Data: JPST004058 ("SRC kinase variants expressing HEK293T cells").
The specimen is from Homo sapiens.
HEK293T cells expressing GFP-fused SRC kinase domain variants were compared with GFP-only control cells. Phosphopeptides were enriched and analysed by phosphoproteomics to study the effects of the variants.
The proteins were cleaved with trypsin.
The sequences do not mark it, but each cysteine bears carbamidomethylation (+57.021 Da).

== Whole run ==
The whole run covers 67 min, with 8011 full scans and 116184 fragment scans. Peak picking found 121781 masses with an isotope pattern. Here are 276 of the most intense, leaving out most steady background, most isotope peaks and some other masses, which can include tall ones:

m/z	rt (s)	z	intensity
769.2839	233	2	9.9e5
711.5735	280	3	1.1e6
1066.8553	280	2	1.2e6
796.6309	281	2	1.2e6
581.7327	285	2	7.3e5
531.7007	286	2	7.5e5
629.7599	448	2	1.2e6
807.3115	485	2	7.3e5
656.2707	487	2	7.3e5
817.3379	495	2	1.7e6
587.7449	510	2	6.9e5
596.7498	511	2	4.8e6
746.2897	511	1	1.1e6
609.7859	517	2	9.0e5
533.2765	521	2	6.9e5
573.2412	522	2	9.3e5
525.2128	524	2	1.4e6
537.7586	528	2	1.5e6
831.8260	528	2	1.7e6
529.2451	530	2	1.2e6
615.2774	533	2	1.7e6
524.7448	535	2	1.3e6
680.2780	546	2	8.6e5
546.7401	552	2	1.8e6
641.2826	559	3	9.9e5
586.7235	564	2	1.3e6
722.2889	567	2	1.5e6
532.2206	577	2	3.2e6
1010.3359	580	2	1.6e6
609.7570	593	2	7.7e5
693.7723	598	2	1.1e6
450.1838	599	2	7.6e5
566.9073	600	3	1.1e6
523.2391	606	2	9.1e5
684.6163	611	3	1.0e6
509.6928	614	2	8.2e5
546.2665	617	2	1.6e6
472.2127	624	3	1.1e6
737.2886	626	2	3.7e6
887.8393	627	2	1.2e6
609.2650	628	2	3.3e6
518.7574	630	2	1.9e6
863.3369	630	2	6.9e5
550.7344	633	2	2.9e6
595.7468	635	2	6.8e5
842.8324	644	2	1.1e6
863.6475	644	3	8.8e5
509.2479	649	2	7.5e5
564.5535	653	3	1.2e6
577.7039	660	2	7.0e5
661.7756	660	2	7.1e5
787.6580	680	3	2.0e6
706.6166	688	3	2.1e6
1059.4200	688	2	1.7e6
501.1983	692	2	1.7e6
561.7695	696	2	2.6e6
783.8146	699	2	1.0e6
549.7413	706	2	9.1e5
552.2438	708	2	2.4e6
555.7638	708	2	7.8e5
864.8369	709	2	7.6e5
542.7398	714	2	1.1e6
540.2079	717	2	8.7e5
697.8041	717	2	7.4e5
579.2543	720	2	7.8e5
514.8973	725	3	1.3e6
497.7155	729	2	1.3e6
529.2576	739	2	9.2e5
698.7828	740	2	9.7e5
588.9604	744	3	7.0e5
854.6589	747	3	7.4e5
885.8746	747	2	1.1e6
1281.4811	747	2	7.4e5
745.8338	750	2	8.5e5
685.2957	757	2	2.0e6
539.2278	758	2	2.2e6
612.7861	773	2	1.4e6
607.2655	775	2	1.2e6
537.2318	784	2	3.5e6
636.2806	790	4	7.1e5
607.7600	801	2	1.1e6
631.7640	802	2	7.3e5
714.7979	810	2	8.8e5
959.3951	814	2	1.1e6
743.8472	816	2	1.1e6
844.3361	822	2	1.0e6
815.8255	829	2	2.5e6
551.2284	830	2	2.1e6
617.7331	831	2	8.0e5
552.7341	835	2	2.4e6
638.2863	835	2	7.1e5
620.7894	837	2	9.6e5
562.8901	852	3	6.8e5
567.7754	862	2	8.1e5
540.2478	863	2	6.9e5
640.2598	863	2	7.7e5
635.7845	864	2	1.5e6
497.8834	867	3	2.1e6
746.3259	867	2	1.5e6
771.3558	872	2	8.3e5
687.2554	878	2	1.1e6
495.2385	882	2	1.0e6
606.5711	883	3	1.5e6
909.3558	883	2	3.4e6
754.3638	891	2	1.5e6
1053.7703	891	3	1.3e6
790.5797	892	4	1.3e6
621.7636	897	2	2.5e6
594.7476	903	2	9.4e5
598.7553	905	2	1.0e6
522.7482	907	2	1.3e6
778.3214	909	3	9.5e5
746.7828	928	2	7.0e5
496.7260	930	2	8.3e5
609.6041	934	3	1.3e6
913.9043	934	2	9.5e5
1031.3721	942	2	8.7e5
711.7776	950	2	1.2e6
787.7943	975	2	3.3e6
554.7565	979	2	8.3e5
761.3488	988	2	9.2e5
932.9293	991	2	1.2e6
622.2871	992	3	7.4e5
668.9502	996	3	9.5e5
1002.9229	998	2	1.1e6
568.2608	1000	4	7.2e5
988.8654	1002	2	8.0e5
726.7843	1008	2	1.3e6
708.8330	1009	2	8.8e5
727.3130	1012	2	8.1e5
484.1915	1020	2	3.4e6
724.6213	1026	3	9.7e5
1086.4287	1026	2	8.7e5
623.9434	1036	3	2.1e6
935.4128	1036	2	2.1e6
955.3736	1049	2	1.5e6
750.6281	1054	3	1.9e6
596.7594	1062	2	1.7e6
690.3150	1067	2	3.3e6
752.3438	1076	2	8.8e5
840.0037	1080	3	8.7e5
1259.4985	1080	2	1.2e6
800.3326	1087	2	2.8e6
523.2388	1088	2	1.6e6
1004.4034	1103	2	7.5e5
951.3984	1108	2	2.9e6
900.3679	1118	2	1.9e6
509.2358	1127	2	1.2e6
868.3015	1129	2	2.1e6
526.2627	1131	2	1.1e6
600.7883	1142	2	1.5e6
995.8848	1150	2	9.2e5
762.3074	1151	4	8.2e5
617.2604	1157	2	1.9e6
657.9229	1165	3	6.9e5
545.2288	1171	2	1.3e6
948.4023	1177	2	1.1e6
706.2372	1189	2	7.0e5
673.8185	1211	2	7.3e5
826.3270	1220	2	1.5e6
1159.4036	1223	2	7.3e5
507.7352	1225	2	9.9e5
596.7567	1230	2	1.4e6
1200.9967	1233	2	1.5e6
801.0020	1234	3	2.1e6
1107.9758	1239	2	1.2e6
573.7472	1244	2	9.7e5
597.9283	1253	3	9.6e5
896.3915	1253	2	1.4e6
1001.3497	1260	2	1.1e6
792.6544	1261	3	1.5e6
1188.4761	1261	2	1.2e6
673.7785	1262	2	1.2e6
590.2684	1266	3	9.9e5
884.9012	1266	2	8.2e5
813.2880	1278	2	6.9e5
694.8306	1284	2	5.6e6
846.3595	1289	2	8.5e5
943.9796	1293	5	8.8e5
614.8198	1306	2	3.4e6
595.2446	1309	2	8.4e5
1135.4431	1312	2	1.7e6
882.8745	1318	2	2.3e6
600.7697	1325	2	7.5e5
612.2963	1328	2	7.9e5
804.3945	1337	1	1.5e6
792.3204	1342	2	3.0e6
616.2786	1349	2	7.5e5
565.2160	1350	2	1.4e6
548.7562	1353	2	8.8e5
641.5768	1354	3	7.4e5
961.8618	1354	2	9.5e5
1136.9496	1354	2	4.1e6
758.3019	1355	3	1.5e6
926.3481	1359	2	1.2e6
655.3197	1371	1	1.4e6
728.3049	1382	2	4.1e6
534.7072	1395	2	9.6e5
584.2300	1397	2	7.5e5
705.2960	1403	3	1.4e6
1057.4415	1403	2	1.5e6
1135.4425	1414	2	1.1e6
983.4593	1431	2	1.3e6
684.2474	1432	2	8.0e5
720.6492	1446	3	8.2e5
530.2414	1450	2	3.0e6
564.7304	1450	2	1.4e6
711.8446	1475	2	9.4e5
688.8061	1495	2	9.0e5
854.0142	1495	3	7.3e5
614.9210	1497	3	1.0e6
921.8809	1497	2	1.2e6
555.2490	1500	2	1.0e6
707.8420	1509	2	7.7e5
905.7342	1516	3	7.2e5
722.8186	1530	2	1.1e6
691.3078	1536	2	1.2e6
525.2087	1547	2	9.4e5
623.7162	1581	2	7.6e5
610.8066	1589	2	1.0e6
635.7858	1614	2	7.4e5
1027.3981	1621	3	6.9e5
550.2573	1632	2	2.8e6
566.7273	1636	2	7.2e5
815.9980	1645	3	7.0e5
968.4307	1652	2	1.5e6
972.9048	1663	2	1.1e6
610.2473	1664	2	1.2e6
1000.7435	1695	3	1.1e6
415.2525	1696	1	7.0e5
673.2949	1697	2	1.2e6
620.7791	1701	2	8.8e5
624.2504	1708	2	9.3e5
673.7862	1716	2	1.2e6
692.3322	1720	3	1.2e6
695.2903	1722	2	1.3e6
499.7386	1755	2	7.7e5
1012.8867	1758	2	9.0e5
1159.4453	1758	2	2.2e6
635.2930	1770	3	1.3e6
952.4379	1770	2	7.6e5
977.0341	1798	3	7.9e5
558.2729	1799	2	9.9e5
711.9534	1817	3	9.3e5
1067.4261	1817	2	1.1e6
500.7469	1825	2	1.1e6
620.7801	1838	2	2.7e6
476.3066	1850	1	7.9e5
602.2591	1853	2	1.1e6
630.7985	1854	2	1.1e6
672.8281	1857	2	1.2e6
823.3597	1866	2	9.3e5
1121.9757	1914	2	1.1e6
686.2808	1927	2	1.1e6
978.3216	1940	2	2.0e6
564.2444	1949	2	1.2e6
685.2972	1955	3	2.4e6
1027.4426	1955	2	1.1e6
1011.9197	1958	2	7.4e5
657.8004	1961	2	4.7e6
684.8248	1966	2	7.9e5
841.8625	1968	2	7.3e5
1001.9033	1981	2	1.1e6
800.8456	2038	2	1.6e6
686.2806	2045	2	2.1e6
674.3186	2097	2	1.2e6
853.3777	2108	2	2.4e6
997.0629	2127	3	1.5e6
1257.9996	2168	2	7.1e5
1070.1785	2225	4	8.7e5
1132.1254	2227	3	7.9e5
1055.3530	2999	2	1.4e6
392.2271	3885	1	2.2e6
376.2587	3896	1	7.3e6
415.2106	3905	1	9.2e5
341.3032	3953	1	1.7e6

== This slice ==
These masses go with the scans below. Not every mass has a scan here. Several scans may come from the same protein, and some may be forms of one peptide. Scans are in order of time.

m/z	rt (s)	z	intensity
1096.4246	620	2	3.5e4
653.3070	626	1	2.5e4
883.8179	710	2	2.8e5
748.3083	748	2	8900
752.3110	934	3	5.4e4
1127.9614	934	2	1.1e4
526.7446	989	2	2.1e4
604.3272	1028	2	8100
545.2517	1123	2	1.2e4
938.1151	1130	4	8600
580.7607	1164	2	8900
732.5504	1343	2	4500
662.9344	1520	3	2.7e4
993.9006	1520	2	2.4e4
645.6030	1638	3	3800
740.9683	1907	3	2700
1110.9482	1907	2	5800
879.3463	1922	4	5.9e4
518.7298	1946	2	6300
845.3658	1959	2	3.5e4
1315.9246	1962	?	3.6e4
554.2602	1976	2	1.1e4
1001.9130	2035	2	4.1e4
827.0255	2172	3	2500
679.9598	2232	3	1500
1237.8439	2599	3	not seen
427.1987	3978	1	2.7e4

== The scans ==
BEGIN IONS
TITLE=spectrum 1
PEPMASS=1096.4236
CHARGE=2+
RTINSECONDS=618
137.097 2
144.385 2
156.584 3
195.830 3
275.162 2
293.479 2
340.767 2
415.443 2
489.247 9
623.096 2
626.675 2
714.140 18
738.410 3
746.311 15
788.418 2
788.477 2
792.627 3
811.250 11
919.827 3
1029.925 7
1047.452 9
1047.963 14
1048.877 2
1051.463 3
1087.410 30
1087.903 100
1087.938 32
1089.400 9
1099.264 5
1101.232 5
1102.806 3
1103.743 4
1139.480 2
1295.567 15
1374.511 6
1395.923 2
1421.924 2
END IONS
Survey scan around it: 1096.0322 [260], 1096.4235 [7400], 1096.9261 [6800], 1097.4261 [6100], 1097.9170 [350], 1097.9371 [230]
Best match: QRSDDESPSTSSGSS(+79.97)DADQR
Confidence: 10%
Other contenders: QRSDDESPSTSSGS(+79.97)SDADQR 10%; QRSDDESPSTS(+79.97)SGSSDADQR 10%; QRSDDESPSTSS(+79.97)GSSDADQR 10%
Too few site-determining ions to place the modification firmly.
Protein: Ubiquitin-conjugating enzyme E2 E3 (UBE2E3, Q969T4), if the peptide is right
Identified fragments, assuming the first: {"y4": 489.247, "y10": 1089.400, "y13": 1374.511, "prec-H3PO4^2": 1047.452, "prec-H2O^2": 1087.410, "prec-NH3^2": 1087.903}

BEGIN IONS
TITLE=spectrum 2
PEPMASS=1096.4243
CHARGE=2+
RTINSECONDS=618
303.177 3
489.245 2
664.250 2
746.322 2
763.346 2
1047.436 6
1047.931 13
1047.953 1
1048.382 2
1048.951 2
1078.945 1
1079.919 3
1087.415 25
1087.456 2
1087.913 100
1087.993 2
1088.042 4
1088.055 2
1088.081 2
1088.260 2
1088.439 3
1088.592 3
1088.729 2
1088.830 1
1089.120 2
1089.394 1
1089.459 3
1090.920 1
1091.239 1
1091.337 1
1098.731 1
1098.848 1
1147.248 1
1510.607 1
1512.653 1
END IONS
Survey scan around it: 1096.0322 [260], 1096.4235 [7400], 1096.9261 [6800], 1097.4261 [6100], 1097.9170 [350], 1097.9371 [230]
Best match: QRSDDES(+79.97)PSTSSGSSDADQR
Confidence: 10%
Other contenders: QRSDDESPSTS(+79.97)SGSSDADQR 10%; QRSDDESPSTSSGS(+79.97)SDADQR 10%; QRSDDESPSTSS(+79.97)GSSDADQR 10%
Too few site-determining ions to place the modification firmly.
Protein: Ubiquitin-conjugating enzyme E2 E3 (UBE2E3, Q969T4), if the peptide is right
Identified fragments, assuming the first: {"y2": 303.177, "y4": 489.245, "prec-H3PO4^2": 1047.436, "prec-H2O^2": 1087.415, "prec-NH3^2": 1087.913, "prec-H3PO4^2 isotope": 1047.931}

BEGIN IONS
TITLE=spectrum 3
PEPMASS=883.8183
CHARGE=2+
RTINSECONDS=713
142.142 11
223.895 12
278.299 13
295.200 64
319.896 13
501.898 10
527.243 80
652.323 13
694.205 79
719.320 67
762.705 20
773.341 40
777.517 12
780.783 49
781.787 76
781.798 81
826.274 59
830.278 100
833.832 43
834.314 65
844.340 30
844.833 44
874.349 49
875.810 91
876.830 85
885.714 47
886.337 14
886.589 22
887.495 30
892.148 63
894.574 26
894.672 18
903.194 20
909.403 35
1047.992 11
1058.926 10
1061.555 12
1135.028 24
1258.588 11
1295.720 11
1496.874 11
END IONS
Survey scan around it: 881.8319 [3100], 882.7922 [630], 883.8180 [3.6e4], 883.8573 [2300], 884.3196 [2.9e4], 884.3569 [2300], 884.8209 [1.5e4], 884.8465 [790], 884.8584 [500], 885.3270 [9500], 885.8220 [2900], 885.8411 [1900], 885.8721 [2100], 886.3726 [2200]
Best match: no confident match

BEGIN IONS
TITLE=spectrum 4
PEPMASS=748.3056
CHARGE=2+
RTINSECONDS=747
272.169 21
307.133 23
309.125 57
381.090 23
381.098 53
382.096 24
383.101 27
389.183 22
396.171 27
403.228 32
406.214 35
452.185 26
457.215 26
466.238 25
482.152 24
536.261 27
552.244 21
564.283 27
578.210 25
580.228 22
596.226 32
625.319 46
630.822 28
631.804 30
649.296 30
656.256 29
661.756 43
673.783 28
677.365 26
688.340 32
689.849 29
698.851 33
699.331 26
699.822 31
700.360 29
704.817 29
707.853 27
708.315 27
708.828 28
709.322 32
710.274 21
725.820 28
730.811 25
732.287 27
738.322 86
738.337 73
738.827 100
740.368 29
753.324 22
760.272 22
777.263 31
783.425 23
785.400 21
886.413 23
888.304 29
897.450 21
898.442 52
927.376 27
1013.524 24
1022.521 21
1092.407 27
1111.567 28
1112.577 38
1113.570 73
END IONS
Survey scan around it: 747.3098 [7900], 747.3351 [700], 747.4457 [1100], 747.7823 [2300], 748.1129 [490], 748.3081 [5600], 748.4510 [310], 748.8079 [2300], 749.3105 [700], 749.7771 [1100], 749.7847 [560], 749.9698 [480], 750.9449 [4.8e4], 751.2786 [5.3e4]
Best match: KYNPSEEEY(+79.97)EK
Confidence: 55%
Other contenders: KYNPS(+79.97)EEEYEK 5%
Too few site-determining ions to place the modification firmly.
Protein: Phosphatidylinositol 4-phosphate 3-kinase C2 domain-containing subunit alpha (PIK3C2A, O00443), if the peptide is right
Identified fragments, assuming the first: {"y5": 777.263, "b3": 406.214, "y6-H2O": 888.304, "b3-NH3": 389.183}

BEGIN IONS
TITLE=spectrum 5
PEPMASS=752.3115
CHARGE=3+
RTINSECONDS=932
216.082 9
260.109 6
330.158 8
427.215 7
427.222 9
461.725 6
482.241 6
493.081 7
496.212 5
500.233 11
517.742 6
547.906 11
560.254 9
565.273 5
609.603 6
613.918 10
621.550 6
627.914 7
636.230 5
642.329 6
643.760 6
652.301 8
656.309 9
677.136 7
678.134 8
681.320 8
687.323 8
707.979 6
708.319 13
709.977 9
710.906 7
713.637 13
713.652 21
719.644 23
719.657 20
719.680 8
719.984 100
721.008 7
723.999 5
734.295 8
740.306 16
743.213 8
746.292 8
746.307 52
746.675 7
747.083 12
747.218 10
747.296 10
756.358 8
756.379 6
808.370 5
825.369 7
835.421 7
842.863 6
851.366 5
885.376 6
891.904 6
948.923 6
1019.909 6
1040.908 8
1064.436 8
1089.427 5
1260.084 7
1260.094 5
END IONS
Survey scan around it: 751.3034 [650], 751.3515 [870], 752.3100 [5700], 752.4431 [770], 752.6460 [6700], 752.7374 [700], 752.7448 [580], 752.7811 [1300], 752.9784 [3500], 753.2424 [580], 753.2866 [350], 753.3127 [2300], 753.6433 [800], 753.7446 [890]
Best match: ESLSTHTS(+79.97)PSQS(+79.97)PNSVHGSR
Confidence: 55%
Other contenders: ESLS(+79.97)THTSPSQS(+79.97)PNSVHGSR 10%; ESLSTHTSPS(+79.97)QS(+79.97)PNSVHGSR 10%
Too few site-determining ions to place the modification firmly.
Protein: Rabenosyn-5 (RBSN, Q9H1K0), if the peptide is right
Identified fragments, assuming the first: {"y6": 642.329, "y7": 756.379, "y8^2": 427.215, "y18^2": 1019.909, "b7": 756.358, "b19^2": 1040.908, "y8-H2O": 835.421, "b5-H2O": 500.233, "b8-H3PO4": 825.369, "b9-H3PO4^2": 461.725, "b10-H2O": 1089.427, "b16-H3PO4^2": 851.366, "prec-H3PO4^3": 719.644, "prec-H2O^3": 746.307}

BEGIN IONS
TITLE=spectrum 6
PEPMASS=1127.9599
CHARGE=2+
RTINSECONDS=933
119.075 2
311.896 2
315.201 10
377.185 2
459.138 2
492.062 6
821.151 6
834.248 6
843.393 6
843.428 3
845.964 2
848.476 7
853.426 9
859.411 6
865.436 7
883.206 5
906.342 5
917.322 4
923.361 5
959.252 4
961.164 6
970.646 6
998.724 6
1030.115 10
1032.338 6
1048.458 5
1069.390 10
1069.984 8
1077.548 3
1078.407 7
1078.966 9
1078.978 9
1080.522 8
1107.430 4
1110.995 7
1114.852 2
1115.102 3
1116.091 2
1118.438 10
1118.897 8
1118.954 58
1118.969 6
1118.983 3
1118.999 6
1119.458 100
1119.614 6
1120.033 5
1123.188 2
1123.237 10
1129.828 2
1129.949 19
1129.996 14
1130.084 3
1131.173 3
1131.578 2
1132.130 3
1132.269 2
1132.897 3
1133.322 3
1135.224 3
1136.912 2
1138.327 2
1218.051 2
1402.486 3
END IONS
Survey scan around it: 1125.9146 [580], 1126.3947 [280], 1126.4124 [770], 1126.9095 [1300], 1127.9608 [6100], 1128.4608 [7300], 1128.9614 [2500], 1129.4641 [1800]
Best match: ES(+79.97)LSTHTSPSQS(+79.97)PNSVHGSR
Confidence: 15%
Other contenders: ESLS(+79.97)THTSPSQS(+79.97)PNSVHGSR 10%; ESLSTHTS(+79.97)PSQS(+79.97)PNSVHGSR 5%; ESLSTHTSPS(+79.97)QS(+79.97)PNSVHGSR 5%
Too few site-determining ions to place the modification firmly.
Protein: Rabenosyn-5 (RBSN, Q9H1K0), if the peptide is right
Identified fragments, assuming the first: {"y8": 853.426, "b8": 923.361, "b10": 1107.430, "b12": 1402.486, "prec-H3PO4^2": 1078.966, "prec-H2O^2": 1118.954, "prec-NH3^2": 1119.458}

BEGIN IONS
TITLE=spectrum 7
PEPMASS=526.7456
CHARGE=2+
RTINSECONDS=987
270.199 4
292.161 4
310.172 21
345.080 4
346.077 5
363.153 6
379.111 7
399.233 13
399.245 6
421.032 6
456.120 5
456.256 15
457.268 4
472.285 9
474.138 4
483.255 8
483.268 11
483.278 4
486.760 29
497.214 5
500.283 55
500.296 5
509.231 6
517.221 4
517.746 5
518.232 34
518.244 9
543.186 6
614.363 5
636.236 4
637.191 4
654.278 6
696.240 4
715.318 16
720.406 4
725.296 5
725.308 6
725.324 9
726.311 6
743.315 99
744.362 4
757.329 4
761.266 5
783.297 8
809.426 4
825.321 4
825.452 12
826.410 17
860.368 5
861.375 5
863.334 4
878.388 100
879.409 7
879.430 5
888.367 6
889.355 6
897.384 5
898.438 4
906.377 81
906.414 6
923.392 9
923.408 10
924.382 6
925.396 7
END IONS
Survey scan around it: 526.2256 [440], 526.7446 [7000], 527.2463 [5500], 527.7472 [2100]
Best match: RLETY(+79.97)YK
Confidence: 99%
Protein: Adenylate kinase isoenzyme 1 (AK1, P00568)
Identified fragments: {"y2": 310.172, "y5": 783.297, "b3": 399.233, "b4": 500.283, "b5": 743.315, "b6": 906.377, "y4-H2O": 636.236, "b4-NH3": 483.255, "b5-H2O": 725.296, "b5-H2O^2": 363.153, "b6-H2O": 888.367, "b6-NH3": 889.355, "a4": 472.285, "a5": 715.318, "a6": 878.388, "prec-H2O^2": 517.746, "prec-NH3^2": 518.232, "int ETY(+79.97)Y": 637.191}

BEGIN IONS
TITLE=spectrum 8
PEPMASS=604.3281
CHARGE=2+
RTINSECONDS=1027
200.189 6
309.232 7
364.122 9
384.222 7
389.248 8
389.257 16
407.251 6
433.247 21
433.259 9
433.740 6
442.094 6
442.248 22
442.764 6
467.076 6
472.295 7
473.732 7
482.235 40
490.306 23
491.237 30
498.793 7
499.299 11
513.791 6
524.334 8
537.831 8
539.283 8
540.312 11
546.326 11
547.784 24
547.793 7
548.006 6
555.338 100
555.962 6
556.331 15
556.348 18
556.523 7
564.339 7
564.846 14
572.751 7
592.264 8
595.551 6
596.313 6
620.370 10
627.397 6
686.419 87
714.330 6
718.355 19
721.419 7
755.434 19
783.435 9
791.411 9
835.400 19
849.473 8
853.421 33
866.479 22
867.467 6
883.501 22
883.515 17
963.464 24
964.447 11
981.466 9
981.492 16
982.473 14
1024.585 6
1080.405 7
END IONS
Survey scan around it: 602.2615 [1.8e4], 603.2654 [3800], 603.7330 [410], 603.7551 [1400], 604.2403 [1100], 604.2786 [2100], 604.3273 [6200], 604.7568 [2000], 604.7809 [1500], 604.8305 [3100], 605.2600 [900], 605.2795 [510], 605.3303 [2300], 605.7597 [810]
Best match: LIQS(+79.97)PVTNKK
Confidence: 99%
Protein: Glucosaminyl-phosphatidylinositol-acyltransferase PIGW (PIGW, Q7Z7B1)
Identified fragments: {"y3": 389.248, "y4": 490.306, "y6": 686.419, "y7": 853.421, "y8": 981.466, "y8^2": 491.237, "y9^2": 547.784, "b6": 718.355, "y4-H2O": 472.295, "y7-H3PO4": 755.434, "y7-H2O": 835.400, "y8-H3PO4": 883.501, "y8-H2O": 963.464, "y8-NH3": 964.447, "y8-H3PO4^2": 442.248, "y8-H2O^2": 482.235, "y9-H3PO4^2": 498.793, "b6-H3PO4": 620.370, "b7-H3PO4": 721.419, "prec-H3PO4^2": 555.338, "int PVTNK": 540.312}

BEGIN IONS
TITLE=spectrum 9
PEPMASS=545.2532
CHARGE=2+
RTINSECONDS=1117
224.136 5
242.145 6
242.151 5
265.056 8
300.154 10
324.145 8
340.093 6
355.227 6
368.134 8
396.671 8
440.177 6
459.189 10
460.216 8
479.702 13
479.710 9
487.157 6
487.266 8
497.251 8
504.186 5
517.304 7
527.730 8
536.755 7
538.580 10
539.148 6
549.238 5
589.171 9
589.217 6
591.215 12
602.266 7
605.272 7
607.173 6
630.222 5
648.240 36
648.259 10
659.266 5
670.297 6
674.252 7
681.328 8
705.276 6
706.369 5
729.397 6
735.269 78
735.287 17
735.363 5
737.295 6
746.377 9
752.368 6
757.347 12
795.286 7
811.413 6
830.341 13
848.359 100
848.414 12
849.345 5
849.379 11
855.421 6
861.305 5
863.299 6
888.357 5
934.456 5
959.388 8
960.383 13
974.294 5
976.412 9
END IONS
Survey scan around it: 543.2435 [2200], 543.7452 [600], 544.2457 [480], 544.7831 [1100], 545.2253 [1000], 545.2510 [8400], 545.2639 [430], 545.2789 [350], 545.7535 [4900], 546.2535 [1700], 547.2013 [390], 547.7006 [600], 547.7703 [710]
Best match: IQISGSNY(+79.97)K
Confidence: 99%
Protein: E3 ubiquitin-protein ligase XIAP (XIAP, P98170)
Identified fragments: {"y3": 504.186, "y4": 591.215, "y5": 648.240, "y6": 735.269, "y6^2": 368.134, "y7": 848.359, "y8": 976.412, "b2": 242.151, "y3-NH3": 487.157, "y5-H2O": 630.222, "y7-H2O": 830.341, "y8-NH3": 959.388, "y8-H2O^2": 479.702, "b2-H2O": 224.136}

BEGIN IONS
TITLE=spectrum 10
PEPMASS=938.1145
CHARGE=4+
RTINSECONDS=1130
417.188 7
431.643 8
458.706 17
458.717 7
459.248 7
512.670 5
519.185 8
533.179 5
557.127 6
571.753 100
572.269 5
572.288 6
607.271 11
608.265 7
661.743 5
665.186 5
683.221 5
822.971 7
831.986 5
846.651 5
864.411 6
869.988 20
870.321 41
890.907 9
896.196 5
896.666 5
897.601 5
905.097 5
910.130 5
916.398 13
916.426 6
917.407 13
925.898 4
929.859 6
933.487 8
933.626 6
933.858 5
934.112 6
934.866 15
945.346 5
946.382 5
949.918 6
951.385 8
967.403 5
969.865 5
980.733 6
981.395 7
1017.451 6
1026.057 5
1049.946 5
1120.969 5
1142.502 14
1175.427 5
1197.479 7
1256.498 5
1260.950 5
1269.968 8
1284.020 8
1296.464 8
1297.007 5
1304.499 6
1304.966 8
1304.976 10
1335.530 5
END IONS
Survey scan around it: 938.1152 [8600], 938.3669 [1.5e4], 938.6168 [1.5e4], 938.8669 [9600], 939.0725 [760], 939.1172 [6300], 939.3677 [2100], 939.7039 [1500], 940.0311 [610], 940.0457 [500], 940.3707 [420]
Best match: QRS(+79.97)DDES(+79.97)PSTSSGSSDADQRDPAAPEPEEQEER
Confidence: 5%
Other contenders: QRSDDES(+79.97)PSTSSGSS(+79.97)DADQRDPAAPEPEEQEER 5%; QRSDDES(+79.97)PSTSSGS(+79.97)SDADQRDPAAPEPEEQEER 5%; QRSDDES(+79.97)PSTSS(+79.97)GSSDADQRDPAAPEPEEQEER 5%
Too few site-determining ions to place the modification firmly.
Protein: Ubiquitin-conjugating enzyme E2 E3 (UBE2E3, Q969T4), if the peptide is right
Identified fragments, assuming the first: {"y7": 916.398, "y7^2": 458.706, "y9": 1142.502, "y9^2": 571.753, "y10^2": 607.271, "y15^2": 890.907, "b24^2": 1304.499, "b24^3": 869.988, "b26^3": 945.346, "b5-NH3": 665.186, "prec-H2O^4": 933.626, "prec-NH3^4": 933.858, "b24^3 isotope": 870.321, "y7 isotope": 917.407, "prec-NH3^4 isotope": 934.112}

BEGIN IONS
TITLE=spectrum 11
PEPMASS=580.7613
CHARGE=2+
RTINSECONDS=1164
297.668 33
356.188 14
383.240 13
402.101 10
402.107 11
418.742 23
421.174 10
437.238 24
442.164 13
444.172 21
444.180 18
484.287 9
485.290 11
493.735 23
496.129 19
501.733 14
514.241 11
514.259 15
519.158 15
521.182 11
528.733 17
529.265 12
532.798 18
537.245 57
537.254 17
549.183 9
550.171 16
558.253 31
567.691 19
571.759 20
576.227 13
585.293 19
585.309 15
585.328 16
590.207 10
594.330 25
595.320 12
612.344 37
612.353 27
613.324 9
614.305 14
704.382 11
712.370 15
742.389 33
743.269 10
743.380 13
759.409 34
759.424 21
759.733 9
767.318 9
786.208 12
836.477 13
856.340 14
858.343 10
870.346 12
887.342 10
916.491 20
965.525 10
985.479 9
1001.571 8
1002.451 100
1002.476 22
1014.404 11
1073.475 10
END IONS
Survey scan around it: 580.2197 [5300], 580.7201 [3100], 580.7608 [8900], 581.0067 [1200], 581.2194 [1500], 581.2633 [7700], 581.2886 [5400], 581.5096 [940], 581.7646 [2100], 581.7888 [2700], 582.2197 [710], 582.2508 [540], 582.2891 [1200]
Best match: SAY(+79.97)FQTHVK
Confidence: 99%
Protein: Zinc finger protein 592 (ZNF592, Q92610)
Identified fragments: {"y3": 383.240, "y4": 484.287, "y5": 612.344, "y6": 759.409, "y7": 1002.451, "y7^2": 501.733, "y8": 1073.475, "y8^2": 537.245, "b3": 402.107, "b4": 549.183, "b8": 1014.404, "y5-H2O": 594.330, "y5-NH3": 595.320, "y5-H2O^2": 297.668, "y6-NH3": 742.389, "y8-NH3^2": 528.733, "a4": 521.182, "prec-H2O^2": 571.759, "int FQTH": 514.241}

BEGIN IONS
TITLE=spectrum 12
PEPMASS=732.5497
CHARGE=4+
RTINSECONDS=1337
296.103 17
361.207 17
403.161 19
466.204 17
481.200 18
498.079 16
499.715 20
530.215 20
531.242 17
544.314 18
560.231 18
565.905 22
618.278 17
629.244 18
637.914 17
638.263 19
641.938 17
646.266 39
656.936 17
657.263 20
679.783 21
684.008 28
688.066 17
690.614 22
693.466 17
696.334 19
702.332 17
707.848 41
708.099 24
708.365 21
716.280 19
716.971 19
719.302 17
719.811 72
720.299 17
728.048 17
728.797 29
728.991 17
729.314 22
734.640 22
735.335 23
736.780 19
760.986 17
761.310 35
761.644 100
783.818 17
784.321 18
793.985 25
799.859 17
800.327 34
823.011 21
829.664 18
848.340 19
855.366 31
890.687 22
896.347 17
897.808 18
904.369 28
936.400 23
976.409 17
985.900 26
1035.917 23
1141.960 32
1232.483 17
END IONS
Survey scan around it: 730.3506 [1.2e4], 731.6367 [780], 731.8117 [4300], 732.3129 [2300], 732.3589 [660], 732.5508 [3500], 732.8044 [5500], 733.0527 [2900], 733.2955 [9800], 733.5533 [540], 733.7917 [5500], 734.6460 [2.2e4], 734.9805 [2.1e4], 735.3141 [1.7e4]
Best match: LQDSSDPDTGSEEEGSSRLS(+79.97)PPHS(+79.97)PR
Confidence: 60%
Other contenders: LQDSSDPDTGSEEEGSS(+79.97)RLSPPHS(+79.97)PR 5%; LQDSSDPDTGSEEEGSS(+79.97)RLS(+79.97)PPHSPR 5%; LQDSSDPDTGSEEEGS(+79.97)SRLSPPHS(+79.97)PR 5%
Too few site-determining ions to place the modification firmly.
Protein: Rho guanine nucleotide exchange factor 2 (ARHGEF2, Q92974), if the peptide is right
Identified fragments, assuming the first: {"y12^2": 719.302, "y13^2": 783.818, "y14^2": 848.340, "y14^3": 565.905, "y16^3": 637.914, "y17^3": 656.936, "y18^3": 690.614, "y20^3": 761.310, "b5": 531.242, "b6": 646.266, "b12": 1232.483, "y10-H2O^2": 638.263, "y15-NH3^2": 904.369, "b6-NH3": 629.244, "prec-H2O^4": 728.048, "y13^2 isotope": 784.321}

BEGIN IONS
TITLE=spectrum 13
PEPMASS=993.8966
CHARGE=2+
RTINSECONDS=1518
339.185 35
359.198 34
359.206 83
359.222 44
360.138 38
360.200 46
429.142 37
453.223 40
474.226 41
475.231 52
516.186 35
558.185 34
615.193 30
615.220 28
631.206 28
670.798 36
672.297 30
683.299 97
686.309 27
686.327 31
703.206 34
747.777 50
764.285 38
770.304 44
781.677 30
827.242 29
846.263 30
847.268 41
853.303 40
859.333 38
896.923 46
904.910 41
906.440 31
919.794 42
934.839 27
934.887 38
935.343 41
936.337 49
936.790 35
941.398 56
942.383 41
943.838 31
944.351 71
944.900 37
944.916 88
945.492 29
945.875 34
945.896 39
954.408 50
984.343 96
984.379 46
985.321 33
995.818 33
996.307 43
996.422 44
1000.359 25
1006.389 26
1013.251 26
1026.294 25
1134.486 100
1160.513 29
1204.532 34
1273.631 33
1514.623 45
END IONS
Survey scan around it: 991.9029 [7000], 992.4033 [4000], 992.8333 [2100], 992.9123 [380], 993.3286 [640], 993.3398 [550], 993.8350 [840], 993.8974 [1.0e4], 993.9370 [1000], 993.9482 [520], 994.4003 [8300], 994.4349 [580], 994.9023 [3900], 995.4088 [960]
Best match: SGKY(+79.97)DLDFKS(+79.97)PDDPSR
Confidence: 99%
Protein: Alpha-enolase (ENO1, P06733)
Identified fragments: {"y3": 359.206, "y4": 474.226, "y6": 686.309, "y7": 853.303, "b4": 516.186, "b5": 631.206, "b7": 859.333, "b8": 1006.389, "b9": 1134.486, "prec-H3PO4^2": 944.916}

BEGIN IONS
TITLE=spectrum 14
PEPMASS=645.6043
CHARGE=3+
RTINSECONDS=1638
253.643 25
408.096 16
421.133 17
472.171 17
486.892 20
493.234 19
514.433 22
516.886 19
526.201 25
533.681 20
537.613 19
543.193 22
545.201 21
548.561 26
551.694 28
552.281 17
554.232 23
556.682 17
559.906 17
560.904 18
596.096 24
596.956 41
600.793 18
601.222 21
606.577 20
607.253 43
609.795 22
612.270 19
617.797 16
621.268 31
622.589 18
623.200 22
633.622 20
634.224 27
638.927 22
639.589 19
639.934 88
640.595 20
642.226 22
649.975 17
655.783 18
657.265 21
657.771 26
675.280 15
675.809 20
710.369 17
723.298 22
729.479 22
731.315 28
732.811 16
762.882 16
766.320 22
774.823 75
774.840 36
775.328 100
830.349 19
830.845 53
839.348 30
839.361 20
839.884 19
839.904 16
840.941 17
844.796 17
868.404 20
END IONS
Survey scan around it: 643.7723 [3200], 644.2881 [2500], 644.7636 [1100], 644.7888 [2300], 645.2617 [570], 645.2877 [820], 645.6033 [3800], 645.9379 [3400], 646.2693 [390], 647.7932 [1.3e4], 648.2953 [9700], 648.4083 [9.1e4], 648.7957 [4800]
Best match: EQESY(+79.97)DNRLLMGDER
Confidence: 98%
Protein: Corepressor interacting with RBPJ 1 (CIR1, Q86X95)
Identified fragments: {"y5": 607.253, "y9^2": 552.281, "y10^2": 609.795, "y11^2": 731.315, "y12^2": 774.823, "y12^3": 516.886, "y13^2": 839.348, "b8^2": 551.694, "y10-H2O^2": 600.793, "y12-NH3^2": 766.320, "y13-H2O^2": 830.349, "y13-NH3^2": 830.845, "b8-NH3^2": 543.193, "b10-H2O^2": 655.783, "prec-H2O^3": 639.589, "prec-NH3^3": 639.934, "y12^2 isotope": 775.328}

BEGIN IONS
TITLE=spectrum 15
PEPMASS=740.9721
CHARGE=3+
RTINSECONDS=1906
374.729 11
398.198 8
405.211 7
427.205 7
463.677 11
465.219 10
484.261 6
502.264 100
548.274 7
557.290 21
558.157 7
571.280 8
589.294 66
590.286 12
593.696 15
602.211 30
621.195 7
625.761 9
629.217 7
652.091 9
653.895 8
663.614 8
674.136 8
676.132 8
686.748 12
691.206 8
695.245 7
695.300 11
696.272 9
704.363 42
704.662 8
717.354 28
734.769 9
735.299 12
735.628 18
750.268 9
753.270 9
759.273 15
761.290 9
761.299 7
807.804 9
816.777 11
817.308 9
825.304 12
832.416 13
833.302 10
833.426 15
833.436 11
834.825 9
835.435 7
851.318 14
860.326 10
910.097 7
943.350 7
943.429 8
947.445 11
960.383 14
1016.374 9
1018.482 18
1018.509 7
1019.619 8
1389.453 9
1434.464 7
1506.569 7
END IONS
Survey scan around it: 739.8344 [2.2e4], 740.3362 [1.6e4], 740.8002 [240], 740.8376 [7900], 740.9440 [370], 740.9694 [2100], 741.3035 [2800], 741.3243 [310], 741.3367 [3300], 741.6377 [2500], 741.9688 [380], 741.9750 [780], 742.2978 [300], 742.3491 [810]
Best match: KAEDLFQDAY(+79.97)Y(+79.97)QSPETR
Confidence: 99%
Protein: Probable bifunctional dTTP/UTP pyrophosphatase/methyltransferase protein (ASMTL, O95671)
Identified fragments: {"y3": 405.211, "y4": 502.264, "y5": 589.294, "y6": 717.354, "y7": 960.383, "y8^2": 602.211, "y10": 1389.453, "y10^2": 695.245, "y11^2": 759.273, "b5": 557.290, "b6": 704.363, "b7": 832.416, "b8": 947.445, "b9": 1018.482, "b13^2": 860.326, "y5-H2O": 571.280, "y7-NH3": 943.350, "y8-NH3^2": 593.696, "y9-NH3^2": 629.217, "y11-H2O^2": 750.268, "b8-H2O^2": 465.219, "b12-H2O^2": 807.804, "b13-H2O^2": 851.318, "prec-NH3^3": 735.299, "int QDAY(+79.97)": 558.157, "prec-NH3^3 isotope": 735.628}

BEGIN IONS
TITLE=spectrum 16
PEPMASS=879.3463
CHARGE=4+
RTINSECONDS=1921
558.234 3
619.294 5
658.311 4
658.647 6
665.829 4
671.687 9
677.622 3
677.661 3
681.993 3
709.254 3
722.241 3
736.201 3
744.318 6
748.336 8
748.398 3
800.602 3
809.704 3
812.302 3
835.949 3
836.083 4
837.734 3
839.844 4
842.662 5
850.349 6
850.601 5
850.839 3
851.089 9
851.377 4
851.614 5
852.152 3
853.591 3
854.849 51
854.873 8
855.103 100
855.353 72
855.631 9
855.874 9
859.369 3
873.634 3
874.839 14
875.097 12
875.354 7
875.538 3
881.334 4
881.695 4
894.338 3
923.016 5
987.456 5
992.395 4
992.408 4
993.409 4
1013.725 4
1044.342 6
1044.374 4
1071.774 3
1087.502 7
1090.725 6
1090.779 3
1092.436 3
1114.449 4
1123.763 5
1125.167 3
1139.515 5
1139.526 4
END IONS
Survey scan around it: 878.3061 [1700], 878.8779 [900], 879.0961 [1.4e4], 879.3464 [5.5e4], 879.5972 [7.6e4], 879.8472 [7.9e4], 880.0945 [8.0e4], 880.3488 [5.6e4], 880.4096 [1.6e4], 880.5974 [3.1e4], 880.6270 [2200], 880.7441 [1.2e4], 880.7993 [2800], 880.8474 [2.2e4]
Best match: unidentified

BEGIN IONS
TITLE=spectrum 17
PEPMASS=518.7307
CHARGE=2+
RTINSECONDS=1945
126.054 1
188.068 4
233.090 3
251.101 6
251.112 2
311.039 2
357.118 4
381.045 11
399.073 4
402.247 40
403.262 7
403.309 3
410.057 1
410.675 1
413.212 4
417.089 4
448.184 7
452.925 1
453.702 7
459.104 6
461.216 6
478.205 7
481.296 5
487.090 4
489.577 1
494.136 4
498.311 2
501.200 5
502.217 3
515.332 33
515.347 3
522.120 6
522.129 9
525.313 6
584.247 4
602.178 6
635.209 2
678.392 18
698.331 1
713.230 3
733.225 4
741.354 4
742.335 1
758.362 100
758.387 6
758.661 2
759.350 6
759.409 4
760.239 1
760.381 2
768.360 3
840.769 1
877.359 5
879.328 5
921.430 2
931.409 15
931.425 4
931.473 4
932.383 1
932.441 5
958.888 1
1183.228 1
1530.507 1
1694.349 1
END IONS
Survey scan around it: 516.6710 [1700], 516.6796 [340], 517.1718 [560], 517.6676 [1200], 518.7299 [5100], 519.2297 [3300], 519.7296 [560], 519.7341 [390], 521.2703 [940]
Best match: DYY(+79.97)INIR
Confidence: 85%
Other contenders: DY(+79.97)YINIR 15%
Too few site-determining ions to place the modification firmly.
Protein: ATP-dependent RNA helicase DHX15 (DHX15, O43143)
Identified fragments, assuming the first: {"y3": 402.247, "y4": 515.332, "y5": 758.362, "y6": 921.430, "y6^2": 461.216, "b3": 522.129, "b4": 635.209, "a2": 251.101, "a3": 494.136, "int Y(+79.97)INI": 584.247}

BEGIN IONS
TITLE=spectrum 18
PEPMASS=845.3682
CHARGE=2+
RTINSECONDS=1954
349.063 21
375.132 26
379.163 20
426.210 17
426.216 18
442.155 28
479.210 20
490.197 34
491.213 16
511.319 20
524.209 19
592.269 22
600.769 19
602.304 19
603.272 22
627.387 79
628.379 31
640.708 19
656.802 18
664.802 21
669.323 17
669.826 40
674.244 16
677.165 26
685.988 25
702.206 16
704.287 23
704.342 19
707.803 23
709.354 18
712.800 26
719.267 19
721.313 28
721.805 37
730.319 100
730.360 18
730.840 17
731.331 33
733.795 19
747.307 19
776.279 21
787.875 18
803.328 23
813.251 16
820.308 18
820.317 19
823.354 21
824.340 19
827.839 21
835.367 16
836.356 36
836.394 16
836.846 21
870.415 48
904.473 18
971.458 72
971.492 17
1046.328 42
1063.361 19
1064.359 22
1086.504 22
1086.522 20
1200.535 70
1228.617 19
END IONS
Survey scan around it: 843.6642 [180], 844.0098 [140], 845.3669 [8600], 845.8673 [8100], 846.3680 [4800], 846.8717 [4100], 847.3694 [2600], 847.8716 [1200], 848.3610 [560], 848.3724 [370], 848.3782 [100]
Best match: TEMQDNTY(+79.97)PEILR
Confidence: 98%
Protein: ATP-dependent RNA helicase DHX15 (DHX15, O43143)
Identified fragments: {"y5": 627.387, "y6": 870.415, "y7": 971.458, "y9": 1200.535, "y9^2": 600.769, "y10^2": 664.802, "y11^2": 730.319, "b4": 490.197, "b6": 719.267, "b7": 820.317, "y11-H2O^2": 721.313, "y11-NH3^2": 721.805, "b8-NH3": 1046.328, "prec-H2O^2": 836.356, "prec-NH3^2": 836.846, "int MQD": 375.132}

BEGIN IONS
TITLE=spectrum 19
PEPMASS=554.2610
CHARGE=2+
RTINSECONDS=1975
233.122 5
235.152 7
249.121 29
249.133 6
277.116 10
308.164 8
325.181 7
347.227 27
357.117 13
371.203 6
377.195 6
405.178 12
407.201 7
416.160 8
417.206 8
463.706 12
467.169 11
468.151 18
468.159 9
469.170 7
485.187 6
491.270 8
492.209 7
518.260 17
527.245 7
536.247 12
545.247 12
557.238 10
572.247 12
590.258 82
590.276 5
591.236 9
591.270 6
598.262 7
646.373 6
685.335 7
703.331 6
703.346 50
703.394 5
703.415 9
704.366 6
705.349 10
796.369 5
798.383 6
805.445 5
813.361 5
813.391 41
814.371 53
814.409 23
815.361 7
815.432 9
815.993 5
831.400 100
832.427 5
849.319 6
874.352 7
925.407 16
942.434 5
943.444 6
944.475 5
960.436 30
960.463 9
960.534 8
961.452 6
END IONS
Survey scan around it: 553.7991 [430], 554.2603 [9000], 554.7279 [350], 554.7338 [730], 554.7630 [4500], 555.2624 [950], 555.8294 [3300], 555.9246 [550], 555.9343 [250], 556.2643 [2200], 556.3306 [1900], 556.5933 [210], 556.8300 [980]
Best match: FEQIY(+79.97)LSK
Confidence: 99%
Protein: DNA-directed RNA polymerase II subunit RPB2 (POLR2B, P30876)
Identified fragments: {"y3": 347.227, "y4": 590.258, "y5": 703.346, "y6": 831.400, "y7": 960.436, "b2": 277.116, "b3": 405.178, "b4": 518.260, "y4-H2O": 572.247, "y5-H2O": 685.335, "y6-H2O": 813.391, "y6-NH3": 814.371, "y6-H2O^2": 407.201, "y7-H2O": 942.434, "a2": 249.121, "prec-H2O^2": 545.247, "int IY(+79.97)": 357.117, "int IY(+79.97)LS": 557.238, "int QIY(+79.97)L": 598.262}

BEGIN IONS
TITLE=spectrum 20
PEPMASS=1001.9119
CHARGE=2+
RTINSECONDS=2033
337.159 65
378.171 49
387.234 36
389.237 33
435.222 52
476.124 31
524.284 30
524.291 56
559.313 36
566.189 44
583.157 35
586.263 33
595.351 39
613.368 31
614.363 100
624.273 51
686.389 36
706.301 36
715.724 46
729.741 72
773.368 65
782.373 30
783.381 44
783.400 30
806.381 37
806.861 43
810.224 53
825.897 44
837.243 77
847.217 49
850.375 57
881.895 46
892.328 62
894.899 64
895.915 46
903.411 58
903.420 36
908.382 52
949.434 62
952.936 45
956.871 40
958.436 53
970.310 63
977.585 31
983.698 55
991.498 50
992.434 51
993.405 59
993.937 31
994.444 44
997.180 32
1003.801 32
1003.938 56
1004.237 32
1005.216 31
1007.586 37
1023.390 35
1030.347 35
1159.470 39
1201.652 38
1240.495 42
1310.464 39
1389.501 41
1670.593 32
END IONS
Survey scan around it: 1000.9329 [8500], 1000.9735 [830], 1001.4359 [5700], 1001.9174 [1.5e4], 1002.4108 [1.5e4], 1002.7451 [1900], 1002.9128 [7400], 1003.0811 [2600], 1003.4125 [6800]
Best match: HAQDTAEGDDVTY(+79.97)MLEK
Confidence: 65%
Other contenders: HAQDT(+79.97)AEGDDVTYMLEK 15%; HAQDTAEGDDVT(+79.97)YMLEK 10%
Too few site-determining ions to place the modification firmly.
Protein: CTTNBP2 N-terminal-like protein (CTTNBP2NL, Q9P2B4)
Identified fragments, assuming the first: {"y3": 389.237, "b3": 337.159, "b6": 624.273, "b12": 1240.495, "prec-H3PO4^2": 952.936, "prec-NH3^2": 993.405}

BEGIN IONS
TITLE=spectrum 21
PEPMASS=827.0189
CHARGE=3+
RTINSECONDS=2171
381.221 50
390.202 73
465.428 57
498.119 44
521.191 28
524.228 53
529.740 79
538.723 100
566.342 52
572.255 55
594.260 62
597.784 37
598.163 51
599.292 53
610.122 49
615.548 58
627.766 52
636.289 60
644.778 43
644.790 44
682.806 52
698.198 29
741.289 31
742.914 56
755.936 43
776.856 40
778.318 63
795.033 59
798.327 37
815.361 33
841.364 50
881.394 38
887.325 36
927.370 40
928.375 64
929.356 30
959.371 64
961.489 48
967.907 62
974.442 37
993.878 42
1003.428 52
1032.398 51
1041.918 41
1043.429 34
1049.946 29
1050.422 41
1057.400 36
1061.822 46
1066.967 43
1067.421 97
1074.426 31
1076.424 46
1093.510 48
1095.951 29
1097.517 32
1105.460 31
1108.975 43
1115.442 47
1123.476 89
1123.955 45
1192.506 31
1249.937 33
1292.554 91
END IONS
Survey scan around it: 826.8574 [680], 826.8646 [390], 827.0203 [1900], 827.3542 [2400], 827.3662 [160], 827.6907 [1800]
Best match: MHETNQGEFITSDS(+79.97)QEALFSK
Confidence: 80%
Protein: Deubiquitinase MYSM1 (MYSM1, Q5VVJ2), if the peptide is right
Identified fragments: {"y3": 381.221, "y11": 1292.554, "y13^2": 776.856, "y14^2": 841.364, "b6": 741.289, "b7": 798.327, "b8": 927.370, "b9": 1074.426, "b10^2": 594.260, "b11^2": 644.790, "b18^2": 1049.946, "b19^2": 1123.476, "y10-H3PO4": 1093.510, "y11-H3PO4^2": 597.784, "b9-NH3": 1057.400, "b11-NH3^2": 636.289}

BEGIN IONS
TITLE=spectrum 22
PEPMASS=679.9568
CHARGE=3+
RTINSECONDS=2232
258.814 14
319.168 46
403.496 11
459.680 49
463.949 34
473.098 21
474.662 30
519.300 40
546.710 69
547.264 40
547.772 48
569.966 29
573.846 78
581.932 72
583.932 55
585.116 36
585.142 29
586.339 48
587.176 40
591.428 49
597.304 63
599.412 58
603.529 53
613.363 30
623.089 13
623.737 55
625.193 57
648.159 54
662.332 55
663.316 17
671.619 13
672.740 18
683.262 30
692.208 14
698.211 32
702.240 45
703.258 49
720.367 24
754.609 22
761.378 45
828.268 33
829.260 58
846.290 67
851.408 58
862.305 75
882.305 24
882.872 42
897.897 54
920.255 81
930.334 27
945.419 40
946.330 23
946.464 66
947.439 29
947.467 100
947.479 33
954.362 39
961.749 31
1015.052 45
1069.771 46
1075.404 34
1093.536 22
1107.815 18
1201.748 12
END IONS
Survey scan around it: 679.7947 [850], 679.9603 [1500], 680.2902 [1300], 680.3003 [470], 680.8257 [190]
Best match: QDY(+79.97)DLMVFPESDSQKR
Confidence: 90%
Protein: Phosphatidylinositol 4-phosphate 3-kinase C2 domain-containing subunit alpha (PIK3C2A, O00443)
Identified fragments: {"y6": 720.367, "y8": 946.464, "y9": 1093.536, "y9^2": 547.264, "y11^2": 662.332, "y14^2": 897.897, "b6": 846.290, "b4-NH3": 585.116, "b5-NH3": 698.211, "b6-H2O": 828.268, "b6-NH3": 829.260, "b8-NH3": 1075.404}

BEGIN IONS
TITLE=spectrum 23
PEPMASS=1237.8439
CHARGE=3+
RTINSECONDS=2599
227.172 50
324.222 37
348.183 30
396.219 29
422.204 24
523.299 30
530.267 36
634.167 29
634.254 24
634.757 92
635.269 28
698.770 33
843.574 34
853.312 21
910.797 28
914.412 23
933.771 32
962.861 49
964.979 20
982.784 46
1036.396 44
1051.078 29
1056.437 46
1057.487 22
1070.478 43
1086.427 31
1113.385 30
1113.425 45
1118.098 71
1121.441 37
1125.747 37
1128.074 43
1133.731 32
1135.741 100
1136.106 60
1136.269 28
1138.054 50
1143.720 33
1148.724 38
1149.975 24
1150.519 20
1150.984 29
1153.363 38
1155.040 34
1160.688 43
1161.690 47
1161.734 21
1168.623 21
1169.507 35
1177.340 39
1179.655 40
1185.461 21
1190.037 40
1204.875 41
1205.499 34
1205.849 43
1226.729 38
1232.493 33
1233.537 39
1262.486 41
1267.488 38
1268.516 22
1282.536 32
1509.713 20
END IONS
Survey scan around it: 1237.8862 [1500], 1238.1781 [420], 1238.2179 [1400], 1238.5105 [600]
Best match: LIPLDEECSMDETPY(+79.97)VETLEPGGSGGS(+79.97)PDGAGGSK
Confidence: 25%
Other contenders: LIPLDEECSMDET(+79.97)PYVETLEPGGSGGS(+79.97)PDGAGGSK 20%; LIPLDEECSMDETPYVET(+79.97)LEPGGSGGS(+79.97)PDGAGGSK 10%
Too few site-determining ions to place the modification firmly.
Protein: Serine/threonine-protein phosphatase 1 regulatory subunit 10 (PPP1R10, Q96QC0), if the peptide is right
Identified fragments, assuming the first: {"y4": 348.183, "y13": 1113.425, "y15": 1267.488, "y15^2": 634.254, "y16^2": 698.770, "y25^2": 1262.486, "b2": 227.172, "b9": 1057.487, "y15-H3PO4": 1169.507}

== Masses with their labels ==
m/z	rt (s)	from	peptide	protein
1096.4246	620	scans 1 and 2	QRSDDESPSTSSGSS(+79.97)DADQR (only a guess)	UBE2E3, if the peptide is right
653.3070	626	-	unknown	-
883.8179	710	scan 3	unknown	-
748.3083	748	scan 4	KYNPSEEEY(+79.97)EK (uncertain)	PIK3C2A, if the peptide is right
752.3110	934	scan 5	ESLSTHTS(+79.97)PSQS(+79.97)PNSVHGSR (uncertain)	RBSN, if the peptide is right
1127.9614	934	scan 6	ES(+79.97)LSTHTSPSQS(+79.97)PNSVHGSR (only a guess)	RBSN, if the peptide is right
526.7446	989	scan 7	RLETY(+79.97)YK	AK1
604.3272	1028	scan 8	LIQS(+79.97)PVTNKK	PIGW
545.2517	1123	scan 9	IQISGSNY(+79.97)K	XIAP
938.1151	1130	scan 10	QRS(+79.97)DDES(+79.97)PSTSSGSSDADQRDPAAPEPEEQEER (only a guess)	UBE2E3, if the peptide is right
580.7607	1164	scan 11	SAY(+79.97)FQTHVK	ZNF592
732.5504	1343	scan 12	LQDSSDPDTGSEEEGSSRLS(+79.97)PPHS(+79.97)PR (uncertain)	ARHGEF2, if the peptide is right
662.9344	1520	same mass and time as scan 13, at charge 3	SGKY(+79.97)DLDFKS(+79.97)PDDPSR	ENO1
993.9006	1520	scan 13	SGKY(+79.97)DLDFKS(+79.97)PDDPSR	ENO1
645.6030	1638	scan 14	EQESY(+79.97)DNRLLMGDER	CIR1
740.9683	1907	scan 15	KAEDLFQDAY(+79.97)Y(+79.97)QSPETR	ASMTL
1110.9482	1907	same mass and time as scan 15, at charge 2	KAEDLFQDAY(+79.97)Y(+79.97)QSPETR	ASMTL
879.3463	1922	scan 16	unknown	-
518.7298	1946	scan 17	DYY(+79.97)INIR (site uncertain)	DHX15
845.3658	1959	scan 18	TEMQDNTY(+79.97)PEILR	DHX15
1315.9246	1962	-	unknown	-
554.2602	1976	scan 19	FEQIY(+79.97)LSK	POLR2B
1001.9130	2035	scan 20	HAQDTAEGDDVTY(+79.97)MLEK (site uncertain)	CTTNBP2NL
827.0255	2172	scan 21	MHETNQGEFITSDS(+79.97)QEALFSK (uncertain)	MYSM1, if the peptide is right
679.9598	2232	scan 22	QDY(+79.97)DLMVFPESDSQKR	PIK3C2A
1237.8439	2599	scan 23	LIPLDEECSMDETPY(+79.97)VETLEPGGSGGS(+79.97)PDGAGGSK (only a guess)	PPP1R10, if the peptide is right
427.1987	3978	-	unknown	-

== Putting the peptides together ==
- Scans 17 and 18: 2 peptides of ATP-dependent RNA helicase DHX15 (DHX15, O43143). These scans cover residues 492-504 and 684-690 of its 795 residues.